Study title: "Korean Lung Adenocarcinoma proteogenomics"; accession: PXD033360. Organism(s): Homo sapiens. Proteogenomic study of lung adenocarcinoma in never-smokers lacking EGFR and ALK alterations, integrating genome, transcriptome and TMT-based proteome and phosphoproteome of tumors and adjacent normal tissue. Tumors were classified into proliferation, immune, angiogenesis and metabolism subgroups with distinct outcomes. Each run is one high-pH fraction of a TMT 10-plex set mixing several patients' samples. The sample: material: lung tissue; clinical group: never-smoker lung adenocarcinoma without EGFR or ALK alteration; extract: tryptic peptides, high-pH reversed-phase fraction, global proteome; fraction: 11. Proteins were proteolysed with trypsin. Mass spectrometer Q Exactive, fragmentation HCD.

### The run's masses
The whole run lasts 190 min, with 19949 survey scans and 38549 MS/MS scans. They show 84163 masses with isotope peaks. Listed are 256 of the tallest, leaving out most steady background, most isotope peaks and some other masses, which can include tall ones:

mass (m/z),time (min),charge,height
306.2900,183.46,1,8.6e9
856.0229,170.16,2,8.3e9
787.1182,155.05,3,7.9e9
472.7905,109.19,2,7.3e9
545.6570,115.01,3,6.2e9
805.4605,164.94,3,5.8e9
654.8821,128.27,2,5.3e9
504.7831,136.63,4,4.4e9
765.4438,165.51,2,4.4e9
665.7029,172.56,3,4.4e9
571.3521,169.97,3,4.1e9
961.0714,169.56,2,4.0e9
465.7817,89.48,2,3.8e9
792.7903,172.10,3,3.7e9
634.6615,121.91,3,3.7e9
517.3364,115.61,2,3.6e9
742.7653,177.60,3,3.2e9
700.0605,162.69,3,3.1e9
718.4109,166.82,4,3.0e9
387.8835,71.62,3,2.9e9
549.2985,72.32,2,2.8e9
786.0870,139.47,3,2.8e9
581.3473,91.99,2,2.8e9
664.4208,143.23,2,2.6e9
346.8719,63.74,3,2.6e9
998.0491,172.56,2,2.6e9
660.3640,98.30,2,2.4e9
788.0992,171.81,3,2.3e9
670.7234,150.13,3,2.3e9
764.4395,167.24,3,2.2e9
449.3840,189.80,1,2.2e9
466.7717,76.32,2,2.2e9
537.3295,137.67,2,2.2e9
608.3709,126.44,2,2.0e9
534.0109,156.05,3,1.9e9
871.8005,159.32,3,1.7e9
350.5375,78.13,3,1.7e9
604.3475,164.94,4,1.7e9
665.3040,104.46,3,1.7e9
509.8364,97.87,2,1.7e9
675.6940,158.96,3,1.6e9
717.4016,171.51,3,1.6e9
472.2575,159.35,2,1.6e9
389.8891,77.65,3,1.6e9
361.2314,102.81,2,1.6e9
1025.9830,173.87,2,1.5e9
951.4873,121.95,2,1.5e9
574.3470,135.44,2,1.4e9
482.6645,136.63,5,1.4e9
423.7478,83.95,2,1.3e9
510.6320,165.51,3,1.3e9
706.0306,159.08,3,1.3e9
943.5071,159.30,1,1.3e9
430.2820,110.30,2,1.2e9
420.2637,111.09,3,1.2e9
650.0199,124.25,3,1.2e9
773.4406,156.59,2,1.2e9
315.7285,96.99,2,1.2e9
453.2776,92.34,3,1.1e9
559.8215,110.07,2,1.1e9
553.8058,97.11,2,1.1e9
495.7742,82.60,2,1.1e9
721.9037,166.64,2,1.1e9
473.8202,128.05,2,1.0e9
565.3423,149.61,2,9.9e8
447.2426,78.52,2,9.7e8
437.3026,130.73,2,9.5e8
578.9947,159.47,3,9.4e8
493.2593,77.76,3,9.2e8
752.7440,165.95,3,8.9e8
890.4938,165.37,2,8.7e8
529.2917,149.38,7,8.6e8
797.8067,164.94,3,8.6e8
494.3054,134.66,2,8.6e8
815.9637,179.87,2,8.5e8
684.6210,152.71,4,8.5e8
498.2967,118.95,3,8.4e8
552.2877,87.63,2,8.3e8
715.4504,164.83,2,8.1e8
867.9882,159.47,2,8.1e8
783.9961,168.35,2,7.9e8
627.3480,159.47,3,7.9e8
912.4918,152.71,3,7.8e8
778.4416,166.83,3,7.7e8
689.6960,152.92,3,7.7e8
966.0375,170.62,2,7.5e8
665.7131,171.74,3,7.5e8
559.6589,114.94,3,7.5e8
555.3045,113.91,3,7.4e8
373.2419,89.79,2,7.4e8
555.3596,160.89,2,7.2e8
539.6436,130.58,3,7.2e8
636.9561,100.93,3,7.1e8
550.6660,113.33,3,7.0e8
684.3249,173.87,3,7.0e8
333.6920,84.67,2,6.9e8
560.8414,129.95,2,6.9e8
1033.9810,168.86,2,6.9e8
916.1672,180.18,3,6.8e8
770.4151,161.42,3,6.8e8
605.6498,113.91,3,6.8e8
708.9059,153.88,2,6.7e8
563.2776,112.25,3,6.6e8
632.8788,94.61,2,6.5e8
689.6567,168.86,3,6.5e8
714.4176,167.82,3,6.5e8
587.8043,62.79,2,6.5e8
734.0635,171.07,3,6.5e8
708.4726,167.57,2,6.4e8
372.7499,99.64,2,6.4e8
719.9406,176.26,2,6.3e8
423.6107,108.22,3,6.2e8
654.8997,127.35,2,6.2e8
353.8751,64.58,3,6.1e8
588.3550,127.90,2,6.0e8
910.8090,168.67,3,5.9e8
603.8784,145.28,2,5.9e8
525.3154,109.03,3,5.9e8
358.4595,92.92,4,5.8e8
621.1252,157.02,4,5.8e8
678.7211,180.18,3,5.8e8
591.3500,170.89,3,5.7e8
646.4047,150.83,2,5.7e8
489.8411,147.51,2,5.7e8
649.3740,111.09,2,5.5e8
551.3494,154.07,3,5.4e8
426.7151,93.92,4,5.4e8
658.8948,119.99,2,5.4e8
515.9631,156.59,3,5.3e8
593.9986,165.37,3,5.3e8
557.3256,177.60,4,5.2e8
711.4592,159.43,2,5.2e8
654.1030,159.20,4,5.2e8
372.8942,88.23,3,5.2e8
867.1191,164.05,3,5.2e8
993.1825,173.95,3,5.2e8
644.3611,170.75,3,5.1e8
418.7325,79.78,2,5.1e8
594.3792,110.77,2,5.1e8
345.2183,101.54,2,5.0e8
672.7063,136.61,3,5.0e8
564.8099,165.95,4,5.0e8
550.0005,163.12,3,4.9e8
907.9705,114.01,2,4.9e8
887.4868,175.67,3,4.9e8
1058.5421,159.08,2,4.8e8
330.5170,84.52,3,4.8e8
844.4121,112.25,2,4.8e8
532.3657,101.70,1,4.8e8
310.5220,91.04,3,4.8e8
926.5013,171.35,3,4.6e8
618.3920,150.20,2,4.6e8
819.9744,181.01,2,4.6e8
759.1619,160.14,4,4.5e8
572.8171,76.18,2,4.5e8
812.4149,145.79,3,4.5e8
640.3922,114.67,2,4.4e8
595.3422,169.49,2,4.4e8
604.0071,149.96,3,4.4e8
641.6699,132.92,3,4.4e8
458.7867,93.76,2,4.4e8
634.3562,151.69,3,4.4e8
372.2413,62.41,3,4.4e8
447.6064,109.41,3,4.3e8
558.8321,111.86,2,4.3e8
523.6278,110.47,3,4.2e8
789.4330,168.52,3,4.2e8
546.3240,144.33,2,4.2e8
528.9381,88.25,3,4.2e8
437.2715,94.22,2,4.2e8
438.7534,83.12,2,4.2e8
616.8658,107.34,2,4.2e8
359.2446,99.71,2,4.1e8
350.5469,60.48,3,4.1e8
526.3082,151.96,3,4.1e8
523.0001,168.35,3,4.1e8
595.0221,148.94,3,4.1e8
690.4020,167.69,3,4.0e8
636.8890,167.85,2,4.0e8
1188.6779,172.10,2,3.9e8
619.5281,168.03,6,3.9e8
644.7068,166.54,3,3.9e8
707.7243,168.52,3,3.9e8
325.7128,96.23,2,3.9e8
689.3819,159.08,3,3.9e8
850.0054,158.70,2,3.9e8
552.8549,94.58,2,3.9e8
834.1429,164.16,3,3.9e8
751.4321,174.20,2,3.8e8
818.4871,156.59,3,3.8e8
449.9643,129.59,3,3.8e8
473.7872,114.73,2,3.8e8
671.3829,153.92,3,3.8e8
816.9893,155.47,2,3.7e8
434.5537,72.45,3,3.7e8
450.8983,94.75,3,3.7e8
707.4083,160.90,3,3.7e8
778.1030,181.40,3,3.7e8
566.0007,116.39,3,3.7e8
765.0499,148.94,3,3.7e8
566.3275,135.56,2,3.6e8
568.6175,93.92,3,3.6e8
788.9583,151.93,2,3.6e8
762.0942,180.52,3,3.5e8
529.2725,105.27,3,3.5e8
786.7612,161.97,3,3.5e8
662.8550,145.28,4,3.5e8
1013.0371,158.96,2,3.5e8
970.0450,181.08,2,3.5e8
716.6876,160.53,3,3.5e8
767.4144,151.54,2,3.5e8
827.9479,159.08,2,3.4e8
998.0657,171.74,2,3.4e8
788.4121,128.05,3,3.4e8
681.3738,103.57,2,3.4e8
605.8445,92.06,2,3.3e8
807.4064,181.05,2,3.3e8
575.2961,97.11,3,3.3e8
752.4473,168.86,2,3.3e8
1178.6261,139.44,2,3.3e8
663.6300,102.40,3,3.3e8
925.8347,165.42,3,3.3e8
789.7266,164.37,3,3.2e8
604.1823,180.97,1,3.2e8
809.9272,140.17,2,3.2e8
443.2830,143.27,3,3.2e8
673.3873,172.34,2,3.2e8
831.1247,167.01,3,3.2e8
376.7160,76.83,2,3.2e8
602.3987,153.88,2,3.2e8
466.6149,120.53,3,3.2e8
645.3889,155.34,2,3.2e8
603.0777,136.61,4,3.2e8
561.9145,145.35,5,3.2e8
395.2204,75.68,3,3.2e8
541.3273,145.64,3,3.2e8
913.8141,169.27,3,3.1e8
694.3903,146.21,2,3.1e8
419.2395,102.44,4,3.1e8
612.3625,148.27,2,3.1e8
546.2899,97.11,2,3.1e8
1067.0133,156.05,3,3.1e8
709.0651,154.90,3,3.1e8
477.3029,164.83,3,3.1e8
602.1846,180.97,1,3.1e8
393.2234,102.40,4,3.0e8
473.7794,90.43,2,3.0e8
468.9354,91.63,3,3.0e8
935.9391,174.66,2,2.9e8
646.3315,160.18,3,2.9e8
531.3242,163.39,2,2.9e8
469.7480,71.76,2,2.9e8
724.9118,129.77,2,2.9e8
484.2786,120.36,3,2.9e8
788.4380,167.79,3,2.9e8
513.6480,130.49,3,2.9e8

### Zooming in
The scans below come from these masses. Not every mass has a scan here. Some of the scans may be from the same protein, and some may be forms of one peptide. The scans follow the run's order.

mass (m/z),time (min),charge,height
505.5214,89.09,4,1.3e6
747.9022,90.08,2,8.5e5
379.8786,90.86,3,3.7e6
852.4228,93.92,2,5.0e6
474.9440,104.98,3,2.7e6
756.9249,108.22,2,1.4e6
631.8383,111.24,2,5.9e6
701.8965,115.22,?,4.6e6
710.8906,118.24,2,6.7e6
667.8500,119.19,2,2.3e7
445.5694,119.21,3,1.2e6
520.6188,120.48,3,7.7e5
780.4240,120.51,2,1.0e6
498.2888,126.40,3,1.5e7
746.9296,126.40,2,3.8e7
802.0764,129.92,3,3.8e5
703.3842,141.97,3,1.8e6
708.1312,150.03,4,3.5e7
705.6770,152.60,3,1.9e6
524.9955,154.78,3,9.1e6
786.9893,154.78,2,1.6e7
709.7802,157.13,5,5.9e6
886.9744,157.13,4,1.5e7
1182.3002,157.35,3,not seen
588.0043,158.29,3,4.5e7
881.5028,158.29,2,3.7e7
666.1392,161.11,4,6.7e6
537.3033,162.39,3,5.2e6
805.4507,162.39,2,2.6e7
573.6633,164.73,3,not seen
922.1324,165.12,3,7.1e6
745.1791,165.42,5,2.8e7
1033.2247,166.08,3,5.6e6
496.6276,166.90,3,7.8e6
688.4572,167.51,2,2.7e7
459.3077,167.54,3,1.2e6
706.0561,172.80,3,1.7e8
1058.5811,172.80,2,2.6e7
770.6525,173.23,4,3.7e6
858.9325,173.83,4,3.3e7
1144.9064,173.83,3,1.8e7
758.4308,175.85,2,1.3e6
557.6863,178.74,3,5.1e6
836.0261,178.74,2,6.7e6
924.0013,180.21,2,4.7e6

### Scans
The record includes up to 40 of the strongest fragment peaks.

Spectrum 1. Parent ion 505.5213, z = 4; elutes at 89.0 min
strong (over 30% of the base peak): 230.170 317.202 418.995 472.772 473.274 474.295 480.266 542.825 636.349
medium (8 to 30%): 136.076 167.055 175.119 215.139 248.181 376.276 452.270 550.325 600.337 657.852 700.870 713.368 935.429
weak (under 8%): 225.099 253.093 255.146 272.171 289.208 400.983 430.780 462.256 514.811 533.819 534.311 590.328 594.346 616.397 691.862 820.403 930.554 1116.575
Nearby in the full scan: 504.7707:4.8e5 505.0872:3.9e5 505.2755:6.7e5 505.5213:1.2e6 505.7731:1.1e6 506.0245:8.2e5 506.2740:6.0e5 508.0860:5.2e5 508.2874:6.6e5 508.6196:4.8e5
Interpreted peaks: y1 +K(tmt) = 376.276, y5++ = 430.780, y6++ +S = 474.295, y7++ +H = 542.825, y8++ +D = 600.337, y9++ +D = 657.852, b1 +(tmt)-S = 317.202, b2 +Y = 480.266, b5 +PQD = 820.403, b6 +D = 935.429, y3-NH3 = 616.397, y6-NH3 = 930.554, y7-H2O++ = 533.819, y7-NH3++ = 534.311, y10-NH3++ = 713.368, b2-H2O = 462.256, a1 = 289.208, a2 = 452.270, internal LT = 215.139, internal HS = 225.099, internal DH = 253.093, imm Y = 136.076, intact tag = 230.170
Interpretation: (tmt)-SYPQDDHSNLTRK(tmt)
Est. probability: 99%

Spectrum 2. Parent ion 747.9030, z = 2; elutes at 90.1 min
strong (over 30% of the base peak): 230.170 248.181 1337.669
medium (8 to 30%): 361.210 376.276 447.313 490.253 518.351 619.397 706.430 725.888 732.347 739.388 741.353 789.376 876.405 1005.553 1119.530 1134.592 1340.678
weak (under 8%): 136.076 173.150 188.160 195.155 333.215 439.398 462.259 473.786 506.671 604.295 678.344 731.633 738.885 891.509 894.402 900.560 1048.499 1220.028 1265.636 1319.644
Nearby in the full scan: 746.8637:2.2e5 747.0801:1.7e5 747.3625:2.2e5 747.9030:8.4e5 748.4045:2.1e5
Interpreted peaks: y1 +K(tmt) = 376.276, y2 +A = 447.313, y3 +A = 518.351, y4 +T = 619.397, y5 +S = 706.430, y7 +GQ = 891.509, y8 +N = 1005.553, y9 +E = 1134.592, b1 +(tmt)-M = 361.210, b2 +E = 490.253, b3 +N = 604.295, b5 +GQ = 789.376, b6 +S = 876.405, b8 +TA = 1048.499, b9 +A = 1119.530, a1 = 333.215, a2 = 462.259, precursor-NH3++ = 739.388, intact tag = 230.170
Interpretation: (tmt)-MENGQSTAAK(tmt)
Est. probability: 99%

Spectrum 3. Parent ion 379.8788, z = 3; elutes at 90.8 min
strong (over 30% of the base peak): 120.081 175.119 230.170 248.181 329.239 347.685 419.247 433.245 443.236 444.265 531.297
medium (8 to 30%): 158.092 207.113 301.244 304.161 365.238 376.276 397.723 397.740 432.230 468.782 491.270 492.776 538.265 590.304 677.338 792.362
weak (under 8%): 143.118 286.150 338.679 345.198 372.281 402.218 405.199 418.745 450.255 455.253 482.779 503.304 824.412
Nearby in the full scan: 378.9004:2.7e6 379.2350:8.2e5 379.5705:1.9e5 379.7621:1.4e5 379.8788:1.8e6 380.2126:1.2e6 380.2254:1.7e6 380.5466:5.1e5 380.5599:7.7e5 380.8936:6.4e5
Interpreted peaks: y1 +R = 175.119, y2 +E = 304.161, y5++ +SFR = 347.685, y6++ +D = 405.199, b1 +(tmt)-V = 329.239, b2 +D = 444.265, b3 +S = 531.297, y1-NH3 = 158.092, y2-H2O = 286.150, y3-NH3 = 443.236, y4-NH3 = 590.304, y5-NH3 = 677.338, y5-H2O++ = 338.679, y6-NH3 = 792.362, a1 = 301.244, a3 = 503.304, imm F = 120.081, intact tag = 230.170
Interpretation: (tmt)-VDSFRER
Est. probability: 98%

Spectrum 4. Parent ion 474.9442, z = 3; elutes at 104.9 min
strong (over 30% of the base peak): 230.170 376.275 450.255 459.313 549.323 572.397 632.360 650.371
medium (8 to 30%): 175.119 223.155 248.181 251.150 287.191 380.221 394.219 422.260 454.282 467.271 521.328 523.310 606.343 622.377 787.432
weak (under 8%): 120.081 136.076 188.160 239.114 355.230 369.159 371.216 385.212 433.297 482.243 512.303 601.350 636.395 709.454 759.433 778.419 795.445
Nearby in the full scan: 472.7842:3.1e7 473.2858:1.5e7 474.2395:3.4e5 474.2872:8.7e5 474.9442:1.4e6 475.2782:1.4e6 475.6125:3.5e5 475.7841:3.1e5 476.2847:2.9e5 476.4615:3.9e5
Interpreted peaks: y1 +K(tmt) = 376.275, y2 +M(ox) = 523.310, y3 +L = 636.395, b1 +(tmt)-G = 287.191, b2 +Y = 450.255, b3 +V = 549.323, b4 +T = 650.371, b5 +H = 787.432, b5++ = 394.219, y2-CH4SO = 459.313, y3-CH4SO = 572.397, y4-CH4SO = 709.454, b4-H2O = 632.360, b5-H2O++ = 385.212, a2 = 422.260, a3 = 521.328, a4 = 622.377, a5 = 759.433, internal HL-CO = 223.155, internal TH = 239.114, internal HL = 251.150, imm Y = 136.076, intact tag = 230.170
Interpretation: (tmt)-GYVTHLM(ox)K(tmt)
Est. probability: 99%

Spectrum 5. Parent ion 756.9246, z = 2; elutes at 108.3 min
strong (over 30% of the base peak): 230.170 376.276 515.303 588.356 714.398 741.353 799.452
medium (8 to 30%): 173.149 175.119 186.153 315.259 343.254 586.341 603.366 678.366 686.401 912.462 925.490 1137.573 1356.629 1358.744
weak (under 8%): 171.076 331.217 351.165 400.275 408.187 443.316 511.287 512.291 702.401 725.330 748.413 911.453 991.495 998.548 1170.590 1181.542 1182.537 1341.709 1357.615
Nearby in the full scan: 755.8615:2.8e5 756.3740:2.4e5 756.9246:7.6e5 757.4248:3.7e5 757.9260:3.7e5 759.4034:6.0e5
Interpreted peaks: y1 +K(tmt) = 376.276, y3 +PD = 588.356, y4 +N = 702.401, y5 +P = 799.452, y7 +AQ = 998.548, y9 +GD = 1170.590, b1 +(tmt)-L = 343.254, b2 +G = 400.275, b3 +D = 515.303, b4 +A = 586.341, b5 +Q = 714.398, b7 +PN = 925.490, b9 +PD = 1137.573, a1 = 315.259, a5 = 686.401, precursor-NH3++ = 748.413, intact tag = 230.170
Interpretation: (tmt)-LGDAQPNPDK(tmt)
Est. probability: 99%

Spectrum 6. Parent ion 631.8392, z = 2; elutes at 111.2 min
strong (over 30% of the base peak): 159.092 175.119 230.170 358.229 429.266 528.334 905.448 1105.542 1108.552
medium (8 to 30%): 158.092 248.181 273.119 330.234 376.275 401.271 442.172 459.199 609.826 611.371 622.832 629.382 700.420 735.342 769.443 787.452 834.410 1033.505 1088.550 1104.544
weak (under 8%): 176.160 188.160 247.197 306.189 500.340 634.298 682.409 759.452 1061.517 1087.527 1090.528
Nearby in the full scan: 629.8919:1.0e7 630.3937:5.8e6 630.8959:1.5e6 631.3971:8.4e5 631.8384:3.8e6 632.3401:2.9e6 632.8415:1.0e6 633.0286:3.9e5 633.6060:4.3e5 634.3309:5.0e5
Interpreted peaks: y1 +R = 175.119, y5 = 634.298, y6 +T = 735.342, y7 +V = 834.410, y8 +A = 905.448, b1 +(tmt)-Q = 358.229, b2 +A = 429.266, b3 +V = 528.334, b4 +T = 629.382, b5 +A = 700.420, b6 +S = 787.452, b8 +WD = 1088.550, y1-NH3 = 158.092, y2-NH3 = 273.119, y3-NH3 = 459.199, b4-H2O = 611.371, b5-H2O = 682.409, b6-H2O = 769.443, a1 = 330.234, a2 = 401.271, a3 = 500.340, a6 = 759.452, precursor-H2O++ = 622.832, imm W = 159.092, intact tag = 230.170
Interpretation: (tmt)-QAVTASWDR
Est. probability: 99%

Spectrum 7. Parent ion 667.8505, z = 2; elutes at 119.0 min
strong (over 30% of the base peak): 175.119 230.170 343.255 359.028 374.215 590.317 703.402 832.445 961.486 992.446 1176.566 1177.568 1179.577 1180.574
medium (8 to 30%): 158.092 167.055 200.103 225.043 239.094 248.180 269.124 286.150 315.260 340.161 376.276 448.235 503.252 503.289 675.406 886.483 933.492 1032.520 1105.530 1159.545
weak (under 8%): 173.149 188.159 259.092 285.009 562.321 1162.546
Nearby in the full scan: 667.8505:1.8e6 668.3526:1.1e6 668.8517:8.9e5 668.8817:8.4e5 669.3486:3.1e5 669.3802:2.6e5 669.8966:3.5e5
Interpreted peaks: y1 +R = 175.119, y3 +AQ = 374.215, y4 +E = 503.252, y8 = 992.446, b1 +(tmt)-L = 343.255, b2 +C(cam) = 503.289, b3 +S = 590.317, b4 +L = 703.402, b5 +E = 832.445, b6 +E = 961.486, b7 +A = 1032.520, y1-NH3 = 158.092, y2-NH3 = 286.150, a1 = 315.260, a3 = 562.321, a4 = 675.406, a6 = 933.492, internal AQ = 200.103, internal EE = 259.092, intact tag = 230.170
Interpretation: (tmt)-LC(cam)SLEEAQR
Est. probability: 99%

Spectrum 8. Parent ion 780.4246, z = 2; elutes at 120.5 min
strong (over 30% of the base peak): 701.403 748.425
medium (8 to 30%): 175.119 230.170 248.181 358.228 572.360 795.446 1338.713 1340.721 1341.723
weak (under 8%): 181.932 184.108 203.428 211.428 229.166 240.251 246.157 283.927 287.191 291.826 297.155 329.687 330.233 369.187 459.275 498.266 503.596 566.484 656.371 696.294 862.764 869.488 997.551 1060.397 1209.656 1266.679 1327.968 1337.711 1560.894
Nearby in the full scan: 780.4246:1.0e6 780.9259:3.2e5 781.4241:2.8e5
Interpreted peaks: y1 +R = 175.119, y2 +A = 246.157, b1 +(tmt)-G = 287.191, b2 +A = 358.228, b3 +T = 459.275, b4 +L = 572.360, b5 +E = 701.403, b7 +PA = 869.488, b8 +Q = 997.551, y8-CH4SO = 795.446, y12-CH4SO = 1209.656, a2 = 330.233, precursor-CH4SO++ = 748.425, internal PAQ = 297.155, intact tag = 230.170
Interpretation: (tmt)-GATLEPAQLGM(ox)AR
Est. probability: 99%

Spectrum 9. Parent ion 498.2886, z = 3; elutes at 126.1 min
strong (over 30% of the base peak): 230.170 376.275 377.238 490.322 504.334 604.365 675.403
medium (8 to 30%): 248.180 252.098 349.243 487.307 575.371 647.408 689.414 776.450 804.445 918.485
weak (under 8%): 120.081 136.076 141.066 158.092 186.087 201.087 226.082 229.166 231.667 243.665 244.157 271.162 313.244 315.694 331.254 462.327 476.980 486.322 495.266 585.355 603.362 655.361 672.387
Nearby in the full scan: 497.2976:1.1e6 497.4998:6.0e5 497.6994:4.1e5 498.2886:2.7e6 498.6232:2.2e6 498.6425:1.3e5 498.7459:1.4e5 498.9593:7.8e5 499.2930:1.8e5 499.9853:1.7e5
Interpreted peaks: y1 +K(tmt) = 376.275, y2 +Q = 504.334, y3 +A = 575.371, y4 +N = 689.414, b1 +(tmt)-F = 377.238, b2 +L = 490.322, b3 +N = 604.365, b4 +A = 675.403, b5 +E = 804.445, b6 +N = 918.485, y2-H2O = 486.322, y2-NH3 = 487.307, y2-NH3++ = 244.157, y4-NH3 = 672.387, a1 = 349.243, a2 = 462.327, a4 = 647.408, a5 = 776.450, internal NA-CO = 158.092, internal NA = 186.087, internal AE = 201.087, imm F = 120.081, intact tag = 230.170
Interpretation: (tmt)-FLNAENAQK(tmt)
Est. probability: 99%

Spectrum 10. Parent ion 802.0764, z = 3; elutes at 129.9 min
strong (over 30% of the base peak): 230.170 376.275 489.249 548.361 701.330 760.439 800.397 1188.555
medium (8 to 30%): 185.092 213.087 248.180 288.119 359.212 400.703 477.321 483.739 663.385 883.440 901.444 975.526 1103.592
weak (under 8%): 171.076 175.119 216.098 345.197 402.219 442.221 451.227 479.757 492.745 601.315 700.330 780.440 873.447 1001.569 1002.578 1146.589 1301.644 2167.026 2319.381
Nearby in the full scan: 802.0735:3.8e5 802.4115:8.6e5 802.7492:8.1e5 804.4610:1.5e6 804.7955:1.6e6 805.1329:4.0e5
Interpreted peaks: y1 +K(tmt) = 376.275, y2 +T = 477.321, y3 +A = 548.361, y4 +D = 663.385, y5 +P = 760.439, y7 +NT = 975.526, y9 +GA = 1103.592, b1 +(tmt)-D = 345.197, b2 +G = 402.219, b3 +S = 489.249, b5 +PD = 701.330, b6 +V = 800.397, b7 +T = 901.444, b10 +TAD = 1188.555, b11 +I = 1301.644, y7-NH3++ = 479.757, b7-H2O = 883.440, a7 = 873.447, internal SP = 185.092, internal PD = 213.087, internal NT = 216.098, internal TAD = 288.119, intact tag = 230.170
Interpretation: (tmt)-DGSPDVTTADIGANTPDATK(tmt)
Est. probability: 99%

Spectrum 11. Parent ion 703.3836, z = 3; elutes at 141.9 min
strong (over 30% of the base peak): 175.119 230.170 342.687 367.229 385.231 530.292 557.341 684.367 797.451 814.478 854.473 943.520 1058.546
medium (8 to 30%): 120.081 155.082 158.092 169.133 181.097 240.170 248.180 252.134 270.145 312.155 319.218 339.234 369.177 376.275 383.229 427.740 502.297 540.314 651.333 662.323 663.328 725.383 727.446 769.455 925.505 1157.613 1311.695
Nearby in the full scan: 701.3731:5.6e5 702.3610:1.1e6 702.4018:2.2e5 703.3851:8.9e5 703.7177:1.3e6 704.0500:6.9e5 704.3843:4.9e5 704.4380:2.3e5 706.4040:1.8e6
Interpreted peaks: y1 +R = 175.119, y5 = 557.341, y7 +GI = 727.446, y8 +S = 814.478, y9 +E = 943.520, y10 +D = 1058.546, y11 +V = 1157.613, y13 +GP = 1311.695, b1 +(tmt)-H = 367.229, b2 +Y = 530.292, b4 +PG = 684.367, b4++ = 342.687, b5 +I = 797.451, b6 +G = 854.473, b6++ = 427.740, y1-NH3 = 158.092, y5-NH3 = 540.314, y9-H2O = 925.505, a1 = 339.234, a2 = 502.297, a5 = 769.455, internal PG = 155.082, internal PTA-H2O = 252.134, internal PTA = 270.145, internal PVD = 312.155, internal GPVD = 369.177, internal IPTA = 383.229, intact tag = 230.170
Interpretation: (tmt)-HYPGIGPVDESGIPTAIR
Est. probability: 99%

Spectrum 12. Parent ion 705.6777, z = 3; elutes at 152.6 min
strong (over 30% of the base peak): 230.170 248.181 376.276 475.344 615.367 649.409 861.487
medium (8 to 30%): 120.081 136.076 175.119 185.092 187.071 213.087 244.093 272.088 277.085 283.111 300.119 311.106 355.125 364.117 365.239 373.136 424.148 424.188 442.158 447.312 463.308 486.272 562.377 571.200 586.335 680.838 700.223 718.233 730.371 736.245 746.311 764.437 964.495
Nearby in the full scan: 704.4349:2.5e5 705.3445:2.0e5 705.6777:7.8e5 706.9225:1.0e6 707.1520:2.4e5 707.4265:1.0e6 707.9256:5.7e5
Interpreted peaks: no assignments
Interpretation: no peptide assigned

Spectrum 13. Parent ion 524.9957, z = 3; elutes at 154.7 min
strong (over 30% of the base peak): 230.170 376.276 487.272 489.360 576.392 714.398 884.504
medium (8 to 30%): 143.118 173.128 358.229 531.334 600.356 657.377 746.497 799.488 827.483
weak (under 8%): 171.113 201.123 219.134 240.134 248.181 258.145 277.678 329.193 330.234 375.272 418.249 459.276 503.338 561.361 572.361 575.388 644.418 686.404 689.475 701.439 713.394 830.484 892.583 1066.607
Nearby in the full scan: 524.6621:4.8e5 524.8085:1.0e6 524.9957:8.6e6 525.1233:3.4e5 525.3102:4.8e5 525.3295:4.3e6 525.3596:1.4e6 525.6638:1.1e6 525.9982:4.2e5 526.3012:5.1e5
Interpreted peaks: y1 +K(tmt) = 376.276, y2 +I = 489.360, y3 +S = 576.392, y4 +I = 689.475, y5 +G = 746.497, b1 +(tmt)-Q = 358.229, b2 +E = 487.272, b3 +L = 600.356, b4 +G = 657.377, b5 +G = 714.398, b6 +L = 827.483, b7 +G = 884.504, b9-H2O = 1066.607, a1 = 330.234, a2 = 459.276, a3 = 572.361, a5 = 686.404, a6 = 799.488, internal LG-CO = 143.118, internal LG = 171.113, internal IS-CO = 173.128, internal IS = 201.123, internal GIS-H2O = 240.134, internal GIS = 258.145, intact tag = 230.170
Interpretation: (tmt)-QELGGLGISIK(tmt)
Est. probability: 99%

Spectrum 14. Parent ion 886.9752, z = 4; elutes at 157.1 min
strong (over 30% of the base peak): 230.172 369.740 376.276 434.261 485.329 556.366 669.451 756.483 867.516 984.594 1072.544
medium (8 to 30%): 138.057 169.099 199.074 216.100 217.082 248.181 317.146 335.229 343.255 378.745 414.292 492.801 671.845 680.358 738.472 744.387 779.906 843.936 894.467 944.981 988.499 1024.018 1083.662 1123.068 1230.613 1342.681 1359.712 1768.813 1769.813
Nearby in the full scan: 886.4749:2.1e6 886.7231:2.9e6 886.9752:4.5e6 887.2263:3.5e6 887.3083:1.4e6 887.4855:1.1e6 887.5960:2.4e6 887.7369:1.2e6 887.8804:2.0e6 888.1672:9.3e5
Interpreted peaks: y1 +K(tmt) = 376.276, y6 = 894.467, y10 = 1359.712, y10++ = 680.358, y12++ +GA = 744.387, y13++ +A = 779.906, y14++ +Q = 843.936, y16++ +TT = 944.981, y17++ +S = 988.499, y18++ +A = 1024.018, y19++ +P = 1072.544, y20++ +T = 1123.068, y22++ +SQ = 1230.613, b1 +(tmt)-L = 343.255, b2 +A = 414.292, b3 +A = 485.329, b4 +A = 556.366, b5 +I = 669.451, b6 +S = 756.483, b8 +EV = 984.594, b9 +V = 1083.662, y10-NH3 = 1342.681, y10-NH3++ = 671.845, b6-H2O = 738.472, b7-H2O = 867.516, internal PA = 169.099, internal SE-H2O = 199.074, internal SQ = 216.100, internal SE = 217.082, internal SQT = 317.146, intact tag = 230.172
Interpretation: (tmt)-LAAAISEVVSQTPASTTQAGAPPRDTSQSDK(tmt) isolated at M+2
Est. probability: 99%

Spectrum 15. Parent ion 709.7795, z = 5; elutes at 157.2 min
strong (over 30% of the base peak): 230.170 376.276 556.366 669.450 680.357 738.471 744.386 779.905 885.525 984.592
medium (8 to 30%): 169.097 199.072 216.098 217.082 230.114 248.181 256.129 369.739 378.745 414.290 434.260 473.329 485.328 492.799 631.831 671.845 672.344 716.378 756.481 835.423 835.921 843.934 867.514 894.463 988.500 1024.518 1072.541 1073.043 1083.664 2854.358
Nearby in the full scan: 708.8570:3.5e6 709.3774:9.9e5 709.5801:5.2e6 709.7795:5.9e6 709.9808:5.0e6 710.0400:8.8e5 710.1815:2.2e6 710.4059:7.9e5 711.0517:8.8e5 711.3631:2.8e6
Interpreted peaks: y1 +K(tmt) = 376.276, y9++ = 631.831, y10++ +P = 680.357, y12++ +GA = 744.386, y13++ +A = 779.905, y14++ +Q = 843.934, y17++ +STT = 988.500, y19++ +PA = 1072.541, b2 +(tmt)-LA = 414.290, b3 +A = 485.328, b4 +A = 556.366, b5 +I = 669.450, b6 +S = 756.481, b7 +E = 885.525, b8 +V = 984.592, b9 +V = 1083.664, y10-NH3++ = 671.845, y14-NH3++ = 835.423, b6-H2O = 738.471, b7-H2O = 867.514, internal PA = 169.097, internal SE-H2O = 199.072, internal SQ = 216.098, internal SE = 217.082, internal QT = 230.114, internal PAS = 256.129, intact tag = 230.170, y10-NH3++ iso1 = 672.344, y14-NH3++ iso1 = 835.921, y19++ iso1 = 1073.043
Interpretation: (tmt)-LAAAISEVVSQTPASTTQAGAPPRDTSQSDK(tmt) isolated at M+2
Est. probability: 95%

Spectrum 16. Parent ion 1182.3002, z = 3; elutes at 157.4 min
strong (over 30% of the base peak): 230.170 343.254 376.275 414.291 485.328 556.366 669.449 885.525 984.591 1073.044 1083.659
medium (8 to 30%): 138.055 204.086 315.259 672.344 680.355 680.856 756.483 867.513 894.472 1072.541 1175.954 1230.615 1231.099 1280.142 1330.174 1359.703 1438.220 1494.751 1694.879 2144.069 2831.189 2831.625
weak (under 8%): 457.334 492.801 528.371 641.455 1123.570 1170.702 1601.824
Interpreted peaks: y1 +K(tmt) = 376.275, y6 = 894.472, y10 = 1359.703, y10++ = 680.355, y19 = 2144.069, y19++ = 1072.541, y22++ +SQT = 1230.615, y23++ +V = 1280.142, b1 +(tmt)-L = 343.254, b2 +A = 414.291, b3 +A = 485.328, b4 +A = 556.366, b5 +I = 669.449, b6 +S = 756.483, b7 +E = 885.525, b8 +V = 984.591, b9 +V = 1083.659, b10 +S = 1170.702, b7-H2O = 867.513, a1 = 315.259, a3 = 457.334, a4 = 528.371, a5 = 641.455, precursor-NH3+++ = 1175.954, intact tag = 230.170, y10++ iso1 = 680.856, y19++ iso1 = 1073.044
Interpretation: (tmt)-LAAAISEVVSQTPASTTQAGAPPRDTSQSDK(tmt) isolated at M+2
Est. probability: 85%
Competing matches: anything else (confidence 15%)

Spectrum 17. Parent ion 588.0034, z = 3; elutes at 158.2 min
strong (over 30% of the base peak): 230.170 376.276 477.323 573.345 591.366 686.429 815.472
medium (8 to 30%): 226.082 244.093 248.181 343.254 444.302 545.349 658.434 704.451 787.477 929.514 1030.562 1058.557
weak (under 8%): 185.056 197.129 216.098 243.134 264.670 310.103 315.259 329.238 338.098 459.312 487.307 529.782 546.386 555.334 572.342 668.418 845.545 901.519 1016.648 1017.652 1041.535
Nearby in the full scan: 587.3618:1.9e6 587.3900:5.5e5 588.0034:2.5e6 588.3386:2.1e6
Interpreted peaks: y1 +K(tmt) = 376.276, y2 +T = 477.323, y3 +N = 591.366, y4 +L = 704.451, b1 +(tmt)-L = 343.254, b2 +T = 444.302, b3 +E = 573.345, b4 +L = 686.429, b5 +E = 815.472, b6 +N = 929.514, b7 +E = 1058.557, y2-H2O = 459.312, b3-H2O = 555.334, b4-H2O = 668.418, b7-NH3 = 1041.535, a1 = 315.259, a3 = 545.349, a4 = 658.434, a5 = 787.477, a6 = 901.519, a7 = 1030.562, internal NT = 216.098, internal EN-H2O = 226.082, internal EL = 243.134, internal EN = 244.093, intact tag = 230.170
Interpretation: (tmt)-LTELENELNTK(tmt)
Est. probability: 99%

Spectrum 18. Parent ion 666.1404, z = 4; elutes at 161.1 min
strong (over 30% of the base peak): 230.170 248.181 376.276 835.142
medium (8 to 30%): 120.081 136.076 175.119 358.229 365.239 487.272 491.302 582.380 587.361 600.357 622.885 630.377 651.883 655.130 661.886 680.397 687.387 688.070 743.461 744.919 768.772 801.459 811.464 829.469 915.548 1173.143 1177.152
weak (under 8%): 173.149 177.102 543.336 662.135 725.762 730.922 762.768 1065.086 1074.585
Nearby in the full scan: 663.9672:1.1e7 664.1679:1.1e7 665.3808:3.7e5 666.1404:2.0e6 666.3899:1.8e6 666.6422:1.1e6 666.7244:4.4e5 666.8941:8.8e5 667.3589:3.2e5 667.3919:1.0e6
Interpreted peaks: y1 +K(tmt) = 376.276, y2 +D = 491.302, y8++ = 587.361, y9++ +E = 651.883, y14+++ = 688.070, y15+++ +I = 725.762, y16+++ +E = 768.772, b1 +(tmt)-Q = 358.229, b2 +E = 487.272, b3 +I = 600.357, b4 +S = 687.387, b7++ +SLK(tmt) = 622.885, b8++ +D = 680.397, b9++ +E = 744.919, b10++ +L = 801.459, b16+++ = 762.768, y3-NH3 = 630.377, y4-NH3 = 743.461, y6-NH3 = 915.548, precursor-NH3++++ = 661.886, intact tag = 230.170, precursor-NH3++++ iso1 = 662.135
Interpretation: (tmt)-QEISSLK(tmt)DELQTALRDK(tmt)
Est. probability: 99%

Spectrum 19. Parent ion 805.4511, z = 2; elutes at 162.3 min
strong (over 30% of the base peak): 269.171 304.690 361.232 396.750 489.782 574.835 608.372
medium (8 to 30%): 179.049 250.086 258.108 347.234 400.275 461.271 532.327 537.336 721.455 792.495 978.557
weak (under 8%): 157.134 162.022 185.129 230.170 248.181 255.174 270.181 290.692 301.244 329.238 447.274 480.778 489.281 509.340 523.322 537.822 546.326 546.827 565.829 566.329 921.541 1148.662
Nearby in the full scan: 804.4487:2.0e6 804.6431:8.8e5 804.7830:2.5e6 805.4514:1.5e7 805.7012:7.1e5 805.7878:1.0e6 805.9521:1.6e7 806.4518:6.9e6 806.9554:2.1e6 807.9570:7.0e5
Interpreted peaks: y1 +C(cam) = 179.049, y2 +A = 250.086, b1 +(tmt)-V = 329.238, b2 +A = 400.275, b3 +H = 537.336, b4 +A = 608.372, b5 +L = 721.455, b6 +A = 792.495, b7 +E = 921.541, b7++ = 461.271, b8 +G = 978.557, b8++ = 489.782, b9++ +L = 546.326, b10 +G = 1148.662, b10++ = 574.835, b8-H2O++ = 480.778, b10-H2O++ = 565.829, a1 = 301.244, a3 = 509.340, internal AL-CO = 157.134, internal AL = 185.129, internal AEG = 258.108, internal LGV = 270.181, intact tag = 230.170, b9++ iso1 = 546.827, b10-H2O++ iso1 = 566.329
Interpretation: (tmt)-VAHALAEGLGVIAC(cam)
Est. probability: 99%

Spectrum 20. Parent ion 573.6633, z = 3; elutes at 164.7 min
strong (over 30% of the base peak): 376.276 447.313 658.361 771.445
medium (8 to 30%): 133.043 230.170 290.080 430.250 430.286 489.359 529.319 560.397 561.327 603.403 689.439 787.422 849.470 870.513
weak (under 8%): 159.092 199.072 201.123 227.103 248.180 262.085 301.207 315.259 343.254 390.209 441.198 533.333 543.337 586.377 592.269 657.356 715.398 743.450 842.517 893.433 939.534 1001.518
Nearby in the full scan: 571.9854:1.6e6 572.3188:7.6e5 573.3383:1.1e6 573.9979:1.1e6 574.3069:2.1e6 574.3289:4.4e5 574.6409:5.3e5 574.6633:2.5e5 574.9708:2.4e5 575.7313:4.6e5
Interpreted peaks: y1 +K(tmt) = 376.276, y2 +A = 447.313, y3 +L = 560.397, y4 +E = 689.439, y5 +C(cam) = 849.470, b1 +(tmt)-A = 301.207, b2 +E = 430.250, b3 +I = 543.337, b4 +D = 658.361, b5 +L = 771.445, b6 +V = 870.513, y2-NH3 = 430.286, a5 = 743.450, a6 = 842.517, internal C(cam)E-CO = 262.085, internal C(cam)E = 290.080, imm C(cam) = 133.043, intact tag = 230.170
Interpretation: (tmt)-AEIDLVC(cam)ELAK(tmt)
Est. probability: 99%

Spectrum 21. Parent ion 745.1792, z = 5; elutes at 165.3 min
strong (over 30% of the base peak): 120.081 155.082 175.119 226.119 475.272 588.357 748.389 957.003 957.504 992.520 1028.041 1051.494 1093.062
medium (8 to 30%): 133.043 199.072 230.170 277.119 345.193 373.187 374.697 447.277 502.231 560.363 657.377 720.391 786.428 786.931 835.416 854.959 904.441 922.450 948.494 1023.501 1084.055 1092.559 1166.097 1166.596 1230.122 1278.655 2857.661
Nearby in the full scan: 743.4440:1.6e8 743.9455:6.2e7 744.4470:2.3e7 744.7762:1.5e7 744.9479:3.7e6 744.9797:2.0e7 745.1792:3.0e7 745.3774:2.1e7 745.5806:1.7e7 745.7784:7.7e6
Interpreted peaks: y1 +R = 175.119, y12++ = 786.428, y13++ +H = 854.959, y15++ +GF = 957.003, y16++ +A = 992.520, y17++ +A = 1028.041, y18++ +E = 1092.559, y19++ +F = 1166.097, y21++ +GA = 1230.122, y22++ +P = 1278.655, b3 +(tmt)-SGT = 475.272, b4 +I = 588.357, b5 +C(cam) = 748.389, b6 +S = 835.416, b7 +S = 922.450, b8 +E = 1051.494, y18-NH3++ = 1084.055, b7-H2O = 904.441, a3 = 447.277, a4 = 560.363, a5 = 720.391, a8 = 1023.501, internal PG = 155.082, internal PGA = 226.119, internal FE = 277.119, internal PGAF = 373.187, internal PGAFE = 502.231, imm F = 120.081, imm C(cam) = 133.043, intact tag = 230.170, y12++ iso1 = 786.931, y15++ iso1 = 957.504, y18++ iso1 = 1093.062, y19++ iso1 = 1166.596
Interpretation: (tmt)-SGTIC(cam)SSELPGAFEAAGFHLNEHLYNMIIRR isolated at M+2
Est. probability: 99%

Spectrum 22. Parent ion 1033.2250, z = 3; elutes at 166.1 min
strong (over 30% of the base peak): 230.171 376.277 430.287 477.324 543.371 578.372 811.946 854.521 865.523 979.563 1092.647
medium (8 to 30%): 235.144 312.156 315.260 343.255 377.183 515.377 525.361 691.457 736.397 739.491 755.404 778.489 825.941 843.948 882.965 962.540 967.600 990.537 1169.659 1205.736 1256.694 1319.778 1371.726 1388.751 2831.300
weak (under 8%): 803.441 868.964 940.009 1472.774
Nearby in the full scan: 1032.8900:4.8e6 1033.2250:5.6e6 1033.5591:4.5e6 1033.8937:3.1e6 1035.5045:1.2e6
Interpreted peaks: y1 +K(tmt) = 376.277, y2 +T = 477.324, y3 +T = 578.372, y4 +I = 691.457, y5 +S = 778.489, y6 +S = 865.523, y7 +N = 979.563, y8 +I = 1092.647, y9 +I = 1205.736, y10 +N = 1319.778, b1 +(tmt)-I = 343.255, b2 +S = 430.287, b3 +I = 543.371, b5 +PV = 739.491, b6 +D = 854.521, b7 +I = 967.600, b9 +SD = 1169.659, b10 +S = 1256.694, b11 +D = 1371.726, y7-NH3 = 962.540, b3-H2O = 525.361, a1 = 315.260, a3 = 515.377, internal PVD = 312.156, intact tag = 230.171
Interpretation: (tmt)-ISIPVDISDSDM(ox)M(ox)LNIINSSITTK(tmt)
Est. probability: 90%

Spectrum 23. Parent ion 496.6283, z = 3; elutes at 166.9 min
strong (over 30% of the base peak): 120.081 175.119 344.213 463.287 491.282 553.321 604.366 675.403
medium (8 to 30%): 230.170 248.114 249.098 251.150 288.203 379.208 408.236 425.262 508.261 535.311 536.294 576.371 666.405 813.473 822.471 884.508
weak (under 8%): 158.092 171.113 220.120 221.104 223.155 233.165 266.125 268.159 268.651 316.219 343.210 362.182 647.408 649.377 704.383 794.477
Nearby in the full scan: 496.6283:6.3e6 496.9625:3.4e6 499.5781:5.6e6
Interpreted peaks: y1 +R = 175.119, y2 +L = 288.203, y3 +H = 425.262, y4 +Q = 553.321, y5 +I = 666.405, y6 +F = 813.473, y7 +A = 884.508, b1 +(tmt)-N = 344.213, b2 +F = 491.282, b3 +L = 604.366, b4 +A = 675.403, b5 +F = 822.471, y1-NH3 = 158.092, y3-NH3 = 408.236, y4-H2O = 535.311, y4-NH3 = 536.294, y4-NH3++ = 268.651, y5-NH3 = 649.377, a1 = 316.219, a2 = 463.287, a3 = 576.371, a4 = 647.408, a5 = 794.477, internal HL-CO = 223.155, internal HL = 251.150, internal QH = 266.125, internal IQH = 379.208, imm F = 120.081, intact tag = 230.170
Interpretation: (tmt)-NFLAFIQHLR
Est. probability: 99%

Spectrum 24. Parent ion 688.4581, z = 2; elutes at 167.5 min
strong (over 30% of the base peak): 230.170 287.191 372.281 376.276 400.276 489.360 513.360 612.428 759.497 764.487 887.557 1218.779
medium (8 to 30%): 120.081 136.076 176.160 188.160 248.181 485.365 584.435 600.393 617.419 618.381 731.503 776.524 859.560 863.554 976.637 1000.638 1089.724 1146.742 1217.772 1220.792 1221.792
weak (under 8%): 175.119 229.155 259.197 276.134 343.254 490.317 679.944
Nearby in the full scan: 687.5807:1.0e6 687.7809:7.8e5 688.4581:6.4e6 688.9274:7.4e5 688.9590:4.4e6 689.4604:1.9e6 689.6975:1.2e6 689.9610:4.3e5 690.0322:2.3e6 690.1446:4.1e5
Interpreted peaks: y1 +K(tmt) = 376.276, y2 +L = 489.360, y3 +Q = 617.419, y4 +F = 764.487, y5 +V = 863.554, y6 +L = 976.637, y7 +I = 1089.724, b1 +(tmt)-G = 287.191, b2 +I = 400.276, b3 +L = 513.360, b4 +V = 612.428, b5 +F = 759.497, b6 +Q = 887.557, b7 +L = 1000.638, y3-NH3 = 600.393, a1 = 259.197, a2 = 372.281, a3 = 485.365, a4 = 584.435, a5 = 731.503, a6 = 859.560, precursor-NH3++ = 679.944, internal FQ = 276.134, imm F = 120.081, intact tag = 230.170
Interpretation: (tmt)-GILVFQLK(tmt)
Est. probability: 99%

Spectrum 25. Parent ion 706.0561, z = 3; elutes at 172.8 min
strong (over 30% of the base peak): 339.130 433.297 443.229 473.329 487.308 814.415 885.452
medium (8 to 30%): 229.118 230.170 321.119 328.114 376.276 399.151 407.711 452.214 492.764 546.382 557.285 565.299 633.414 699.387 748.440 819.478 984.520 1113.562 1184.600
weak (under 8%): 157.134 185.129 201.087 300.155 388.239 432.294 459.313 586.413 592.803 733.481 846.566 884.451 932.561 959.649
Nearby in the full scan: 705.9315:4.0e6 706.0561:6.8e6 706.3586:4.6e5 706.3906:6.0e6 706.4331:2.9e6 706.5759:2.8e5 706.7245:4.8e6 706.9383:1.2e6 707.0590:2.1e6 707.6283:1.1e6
Interpreted peaks: y1 +K(tmt) = 376.276, y2 +G = 433.297, y3 +L = 546.382, y4 +S = 633.414, y5 +D = 748.440, y6 +A = 819.478, y7 +L = 932.561, b2 +(tmt)-GT = 388.239, b3 +V = 487.308, b5 +PD = 699.387, b6 +D = 814.415, b7 +A = 885.452, b8 +V = 984.520, b9 +E = 1113.562, b10 +A = 1184.600, a3 = 459.313, internal AL-CO = 157.134, internal AL = 185.129, internal EA = 201.087, internal VE = 229.118, internal AVE = 300.155, internal PDD = 328.114, internal PDDA = 399.151, intact tag = 230.170
Interpretation: (tmt)-GTVPDDAVEALADSLGK(tmt)
Est. probability: 99%

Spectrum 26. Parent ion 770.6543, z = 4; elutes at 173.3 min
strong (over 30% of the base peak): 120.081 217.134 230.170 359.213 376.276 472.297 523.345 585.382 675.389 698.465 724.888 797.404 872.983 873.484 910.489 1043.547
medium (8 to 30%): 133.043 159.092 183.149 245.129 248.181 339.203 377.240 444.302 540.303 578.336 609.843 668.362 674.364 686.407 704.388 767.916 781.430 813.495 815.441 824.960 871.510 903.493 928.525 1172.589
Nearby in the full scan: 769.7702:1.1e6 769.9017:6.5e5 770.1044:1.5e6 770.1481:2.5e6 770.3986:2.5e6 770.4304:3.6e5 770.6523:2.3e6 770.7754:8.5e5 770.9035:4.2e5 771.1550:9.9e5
Interpreted peaks: y1 +K(tmt) = 376.276, y3 +SD = 578.336, y4 +P = 675.389, y10++ = 767.916, y12++ +PL = 872.983, b1 +(tmt)-E = 359.213, b2 +I = 472.297, b3 +I = 585.382, b4 +L = 698.465, b5 +D = 813.495, b6 +D = 928.525, b7 +D = 1043.547, b8 +E = 1172.589, a2 = 444.302, internal PLQ = 339.203, imm F = 120.081, imm C(cam) = 133.043, imm W = 159.092, intact tag = 230.170, y12++ iso1 = 873.484
Interpretation: (tmt)-EIILDDDEC(cam)PLQIFREWPSDK(tmt) isolated at M+3
Est. probability: 90%

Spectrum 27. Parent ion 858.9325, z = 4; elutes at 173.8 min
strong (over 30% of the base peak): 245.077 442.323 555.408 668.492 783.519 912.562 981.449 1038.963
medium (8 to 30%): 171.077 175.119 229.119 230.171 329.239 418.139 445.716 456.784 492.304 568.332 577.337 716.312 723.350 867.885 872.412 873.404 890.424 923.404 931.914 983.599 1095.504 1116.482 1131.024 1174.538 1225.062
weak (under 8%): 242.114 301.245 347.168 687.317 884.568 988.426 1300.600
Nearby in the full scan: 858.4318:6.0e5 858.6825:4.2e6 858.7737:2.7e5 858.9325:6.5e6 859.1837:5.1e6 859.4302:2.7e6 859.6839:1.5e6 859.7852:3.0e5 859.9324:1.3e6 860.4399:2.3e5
Interpreted peaks: y1 +R = 175.119, y3 +GD = 347.168, y7 = 890.424, y7++ = 445.716, y12++ = 723.350, y14++ +C(cam)E = 867.885, y15++ +Q = 931.914, y16++ +V = 981.449, y17++ +D = 1038.963, y18++ +L = 1095.504, y19++ +A = 1131.024, y20++ +S = 1174.538, y21++ +T = 1225.062, b1 +(tmt)-V = 329.239, b2 +L = 442.323, b3 +I = 555.408, b4 +L = 668.492, b5 +D = 783.519, b6 +E = 912.562, b7 +A = 983.599, y6-NH3 = 687.317, y7-H2O = 872.412, y7-NH3 = 873.404, y8-NH3 = 988.426, y9-NH3 = 1116.482, y11-NH3 = 1300.600, y15-NH3++ = 923.404, a1 = 301.245, a6 = 884.568, internal LD = 229.119, internal DE = 245.077, internal QC(cam)E = 418.139, intact tag = 230.171
Interpretation: (tmt)-VLILDEATSALDVQC(cam)EQALQDWNSRGDR isolated at M+1
Est. probability: 99%

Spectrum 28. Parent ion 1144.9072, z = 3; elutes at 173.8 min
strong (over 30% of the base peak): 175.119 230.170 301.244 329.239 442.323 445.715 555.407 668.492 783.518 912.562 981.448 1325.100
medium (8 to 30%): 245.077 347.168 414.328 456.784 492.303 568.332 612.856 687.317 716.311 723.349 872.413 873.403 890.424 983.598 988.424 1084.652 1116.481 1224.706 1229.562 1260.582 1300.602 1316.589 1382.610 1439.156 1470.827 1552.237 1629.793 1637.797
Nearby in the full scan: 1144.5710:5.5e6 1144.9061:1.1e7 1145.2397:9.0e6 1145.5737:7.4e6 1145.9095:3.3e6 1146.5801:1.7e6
Interpreted peaks: y1 +R = 175.119, y3 +GD = 347.168, y7 = 890.424, y7++ = 445.715, y12++ = 723.349, y16++ = 981.448, y22++ = 1260.582, y23++ +E = 1325.100, y24++ +D = 1382.610, y25++ +L = 1439.156, y27++ +LI = 1552.237, b1 +(tmt)-V = 329.239, b2 +L = 442.323, b3 +I = 555.407, b4 +L = 668.492, b5 +D = 783.518, b6 +E = 912.562, b7 +A = 983.598, b8 +T = 1084.652, b12 = 1470.827, y6-NH3 = 687.317, y7-H2O = 872.413, y7-NH3 = 873.403, y8-NH3 = 988.424, y9-NH3 = 1116.481, y10-NH3 = 1229.562, y11-NH3 = 1300.602, y23-NH3++ = 1316.589, b10-H2O = 1224.706, a1 = 301.244, a2 = 414.328, internal DE = 245.077, intact tag = 230.170
Interpretation: (tmt)-VLILDEATSALDVQC(cam)EQALQDWNSRGDR isolated at M+1
Est. probability: 90%

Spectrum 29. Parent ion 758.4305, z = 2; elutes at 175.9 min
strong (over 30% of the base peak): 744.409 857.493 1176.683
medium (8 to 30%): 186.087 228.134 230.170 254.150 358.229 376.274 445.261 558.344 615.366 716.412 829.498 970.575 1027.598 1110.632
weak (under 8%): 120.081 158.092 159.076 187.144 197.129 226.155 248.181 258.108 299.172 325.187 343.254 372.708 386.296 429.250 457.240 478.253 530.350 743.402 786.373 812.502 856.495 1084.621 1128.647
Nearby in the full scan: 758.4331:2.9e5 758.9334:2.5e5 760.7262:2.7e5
Interpreted peaks: b1 +(tmt)-Q = 358.229, b2 +S = 445.261, b3 +L = 558.344, b4 +G = 615.366, b5 +E = 744.409, b6 +L = 857.493, b7 +I = 970.575, b8 +G = 1027.598, b9 +T = 1128.647, y3-NH3 = 258.108, b9-H2O = 1110.632, a3 = 530.350, a5 = 716.412, a6 = 829.498, internal NA-CO = 158.092, internal GT = 159.076, internal NA = 186.087, internal LN = 228.134, internal LNA = 299.172, intact tag = 230.170
Interpretation: (tmt)-QSLGELIGTLNAA
Est. probability: 99%

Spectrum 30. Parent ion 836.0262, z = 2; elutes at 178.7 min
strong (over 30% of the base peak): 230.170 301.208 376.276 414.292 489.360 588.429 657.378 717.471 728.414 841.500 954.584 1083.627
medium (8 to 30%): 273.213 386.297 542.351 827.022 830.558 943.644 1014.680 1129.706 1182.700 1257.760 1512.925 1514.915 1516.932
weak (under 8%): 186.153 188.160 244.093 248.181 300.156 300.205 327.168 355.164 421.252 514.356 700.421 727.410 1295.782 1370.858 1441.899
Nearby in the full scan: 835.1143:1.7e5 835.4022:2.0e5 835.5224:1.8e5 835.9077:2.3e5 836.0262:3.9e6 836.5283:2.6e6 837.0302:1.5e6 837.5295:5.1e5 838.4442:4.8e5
Interpreted peaks: y1 +K(tmt) = 376.276, y2 +L = 489.360, y3 +V = 588.429, y4 +E = 717.471, y5 +L = 830.558, y6 +I = 943.644, y7 +A = 1014.680, y8 +D = 1129.706, y9 +Q = 1257.760, y10 +I = 1370.858, b1 +(tmt)-A = 301.208, b2 +I = 414.292, b3 +Q = 542.351, b4 +D = 657.378, b5 +A = 728.414, b6 +I = 841.500, b7 +L = 954.584, b8 +E = 1083.627, b9 +V = 1182.700, b10 +L = 1295.782, a1 = 273.213, a2 = 386.297, a3 = 514.356, a5 = 700.421, precursor-H2O++ = 827.022, internal QD = 244.093, internal DAI = 300.156, intact tag = 230.170
Interpretation: (tmt)-AIQDAILEVLK(tmt)
Est. probability: 99%

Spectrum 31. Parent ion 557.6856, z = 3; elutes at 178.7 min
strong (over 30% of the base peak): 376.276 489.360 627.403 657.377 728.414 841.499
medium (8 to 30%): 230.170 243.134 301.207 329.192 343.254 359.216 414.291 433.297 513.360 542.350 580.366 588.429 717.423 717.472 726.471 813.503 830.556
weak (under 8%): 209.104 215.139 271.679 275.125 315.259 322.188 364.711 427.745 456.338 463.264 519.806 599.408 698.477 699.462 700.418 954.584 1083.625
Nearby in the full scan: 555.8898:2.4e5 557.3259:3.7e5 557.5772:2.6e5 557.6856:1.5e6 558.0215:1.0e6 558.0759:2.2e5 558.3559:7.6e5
The same neutral mass as scan 30, in a different charge state and at about the same time. Recurring here: scan 30's b6, b7, b8, y1, y2, y3, y4 and y5.
Interpreted peaks: y1 +K(tmt) = 376.276, y2 +L = 489.360, y3 +V = 588.429, y4 +E = 717.472, y5 +L = 830.556, b1 +(tmt)-A = 301.207, b2 +I = 414.291, b3 +Q = 542.350, b4 +D = 657.377, b5 +A = 728.414, b6 +I = 841.499, b7 +L = 954.584, b8 +E = 1083.625, y4-H2O = 699.462, a5 = 700.418, a6 = 813.503, internal LE-CO = 215.139, internal LE = 243.134, intact tag = 230.170
Interpretation: (tmt)-AIQDAILEVLK(tmt)
Est. probability: 99%

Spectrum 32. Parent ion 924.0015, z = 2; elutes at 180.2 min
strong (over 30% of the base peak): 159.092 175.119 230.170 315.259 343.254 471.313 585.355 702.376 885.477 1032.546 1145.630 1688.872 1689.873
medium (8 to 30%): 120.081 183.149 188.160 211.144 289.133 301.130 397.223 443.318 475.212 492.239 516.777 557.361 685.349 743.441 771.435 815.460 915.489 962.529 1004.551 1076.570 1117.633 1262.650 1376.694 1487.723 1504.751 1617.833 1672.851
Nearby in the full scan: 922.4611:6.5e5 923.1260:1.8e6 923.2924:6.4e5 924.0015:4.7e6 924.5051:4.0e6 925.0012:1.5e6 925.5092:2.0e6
Interpreted peaks: y1 +R = 175.119, y3 +WM = 492.239, y5 +PL = 702.376, y6 +L = 815.460, y7 +F = 962.529, y8 +N = 1076.570, y9 +W = 1262.650, y10 +N = 1376.694, y11 +Q = 1504.751, b1 +(tmt)-L = 343.254, b2 +Q = 471.313, b3 +N = 585.355, b4 +W = 771.435, b5 +N = 885.477, b6 +F = 1032.546, b7 +L = 1145.630, y2-NH3 = 289.133, y3-NH3 = 475.212, y5-NH3 = 685.349, y11-NH3 = 1487.723, a1 = 315.259, a2 = 443.318, a3 = 557.361, a4 = 743.441, a6 = 1004.551, a7 = 1117.633, precursor-NH3++ = 915.489, internal LP-CO = 183.149, internal LP = 211.144, internal NW = 301.130, internal PLW = 397.223, imm F = 120.081, imm W = 159.092, intact tag = 230.170
Interpretation: (tmt)-LQNWNFLPLWMR
Est. probability: 99%

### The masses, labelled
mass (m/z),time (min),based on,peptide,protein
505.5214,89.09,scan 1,(tmt)-SYPQDDHSNLTRK(tmt),FARS2
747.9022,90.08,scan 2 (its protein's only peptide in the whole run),(tmt)-MENGQSTAAK(tmt),PUF60 (rests on one peptide)
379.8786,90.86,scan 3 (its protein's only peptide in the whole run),(tmt)-VDSFRER,PSME3 (rests on one peptide)
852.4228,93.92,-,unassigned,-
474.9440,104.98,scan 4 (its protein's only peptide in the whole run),(tmt)-GYVTHLM(ox)K(tmt),RPS17 (rests on one peptide)
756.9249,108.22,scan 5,(tmt)-LGDAQPNPDK(tmt),SLC34A2
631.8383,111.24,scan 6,(tmt)-QAVTASWDR,WDR37
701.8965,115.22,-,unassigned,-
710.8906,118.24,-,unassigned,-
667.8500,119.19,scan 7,(tmt)-LC(cam)SLEEAQR,CASP1
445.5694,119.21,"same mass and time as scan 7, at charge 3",(tmt)-LC(cam)SLEEAQR,CASP1
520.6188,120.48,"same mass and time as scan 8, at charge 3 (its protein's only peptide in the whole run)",(tmt)-GATLEPAQLGM(ox)AR,TAPBPL (rests on one peptide)
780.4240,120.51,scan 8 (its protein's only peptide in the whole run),(tmt)-GATLEPAQLGM(ox)AR,TAPBPL (rests on one peptide)
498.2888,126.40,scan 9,(tmt)-FLNAENAQK(tmt),RANBP1
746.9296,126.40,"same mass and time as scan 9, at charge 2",(tmt)-FLNAENAQK(tmt),RANBP1
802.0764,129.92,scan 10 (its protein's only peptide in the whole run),(tmt)-DGSPDVTTADIGANTPDATK(tmt),PGLYRP2 (rests on one peptide)
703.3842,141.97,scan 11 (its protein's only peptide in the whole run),(tmt)-HYPGIGPVDESGIPTAIR,SORBS2 (rests on one peptide)
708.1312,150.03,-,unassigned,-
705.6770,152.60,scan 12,unassigned,-
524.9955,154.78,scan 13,(tmt)-QELGGLGISIK(tmt),SNTB1
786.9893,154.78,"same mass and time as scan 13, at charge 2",(tmt)-QELGGLGISIK(tmt),SNTB1
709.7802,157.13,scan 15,(tmt)-LAAAISEVVSQTPASTTQAGAPPRDTSQSDK(tmt) isolated at M+2,CAST
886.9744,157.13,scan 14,(tmt)-LAAAISEVVSQTPASTTQAGAPPRDTSQSDK(tmt) isolated at M+2,CAST
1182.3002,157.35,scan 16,(tmt)-LAAAISEVVSQTPASTTQAGAPPRDTSQSDK(tmt) isolated at M+2,CAST
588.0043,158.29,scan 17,(tmt)-LTELENELNTK(tmt),AFDN
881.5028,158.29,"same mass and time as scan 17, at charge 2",(tmt)-LTELENELNTK(tmt),AFDN
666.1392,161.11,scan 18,(tmt)-QEISSLK(tmt)DELQTALRDK(tmt),MPRIP
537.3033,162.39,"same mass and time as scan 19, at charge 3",(tmt)-VAHALAEGLGVIAC(cam),TPI1
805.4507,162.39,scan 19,(tmt)-VAHALAEGLGVIAC(cam),TPI1
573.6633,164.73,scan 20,(tmt)-AEIDLVC(cam)ELAK(tmt),MTHFD1L
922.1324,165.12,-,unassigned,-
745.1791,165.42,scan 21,(tmt)-SGTIC(cam)SSELPGAFEAAGFHLNEHLYNMIIRR isolated at M+2,CAPNS1
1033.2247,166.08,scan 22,(tmt)-ISIPVDISDSDM(ox)M(ox)LNIINSSITTK(tmt),CCT3
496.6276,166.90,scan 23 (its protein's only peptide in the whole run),(tmt)-NFLAFIQHLR,MTTP (rests on one peptide)
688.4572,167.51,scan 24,(tmt)-GILVFQLK(tmt),AFDN
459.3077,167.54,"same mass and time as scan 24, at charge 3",(tmt)-GILVFQLK(tmt),AFDN
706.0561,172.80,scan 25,(tmt)-GTVPDDAVEALADSLGK(tmt),CAST
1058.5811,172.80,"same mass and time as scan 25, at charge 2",(tmt)-GTVPDDAVEALADSLGK(tmt),CAST
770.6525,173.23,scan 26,(tmt)-EIILDDDEC(cam)PLQIFREWPSDK(tmt) isolated at M+3,AFDN
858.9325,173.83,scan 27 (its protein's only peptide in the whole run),(tmt)-VLILDEATSALDVQC(cam)EQALQDWNSRGDR isolated at M+1,TAP2 (rests on one peptide)
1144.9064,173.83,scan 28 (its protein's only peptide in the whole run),(tmt)-VLILDEATSALDVQC(cam)EQALQDWNSRGDR isolated at M+1,TAP2 (rests on one peptide)
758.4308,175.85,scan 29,(tmt)-QSLGELIGTLNAA,TPI1
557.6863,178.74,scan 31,(tmt)-AIQDAILEVLK(tmt),DNAAF5
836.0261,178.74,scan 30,(tmt)-AIQDAILEVLK(tmt),DNAAF5
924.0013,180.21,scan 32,(tmt)-LQNWNFLPLWMR,SLC34A2

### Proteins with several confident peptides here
- Scans 5 and 32: 2 peptides of Sodium-dependent phosphate transport protein 2B (SLC34A2, O95436). These scans cover residues 7-16 and 587-598 of its 690 residues.
- Scans 14, 15, 16 and 25: 2 peptides of Calpastatin (CAST, P20810). These scans cover residues 427-443 and 535-565 of its 708 residues.
- Scans 17, 24 and 26: 3 peptides of Afadin (AFDN, P55196). These scans cover residues 316-344 and 1814-1824 of its 1824 residues.
- Scans 19 and 29: 2 peptides of Triosephosphate isomerase (TPI1, P60174). These scans cover residues 20-32 and 114-127 of its 249 residues.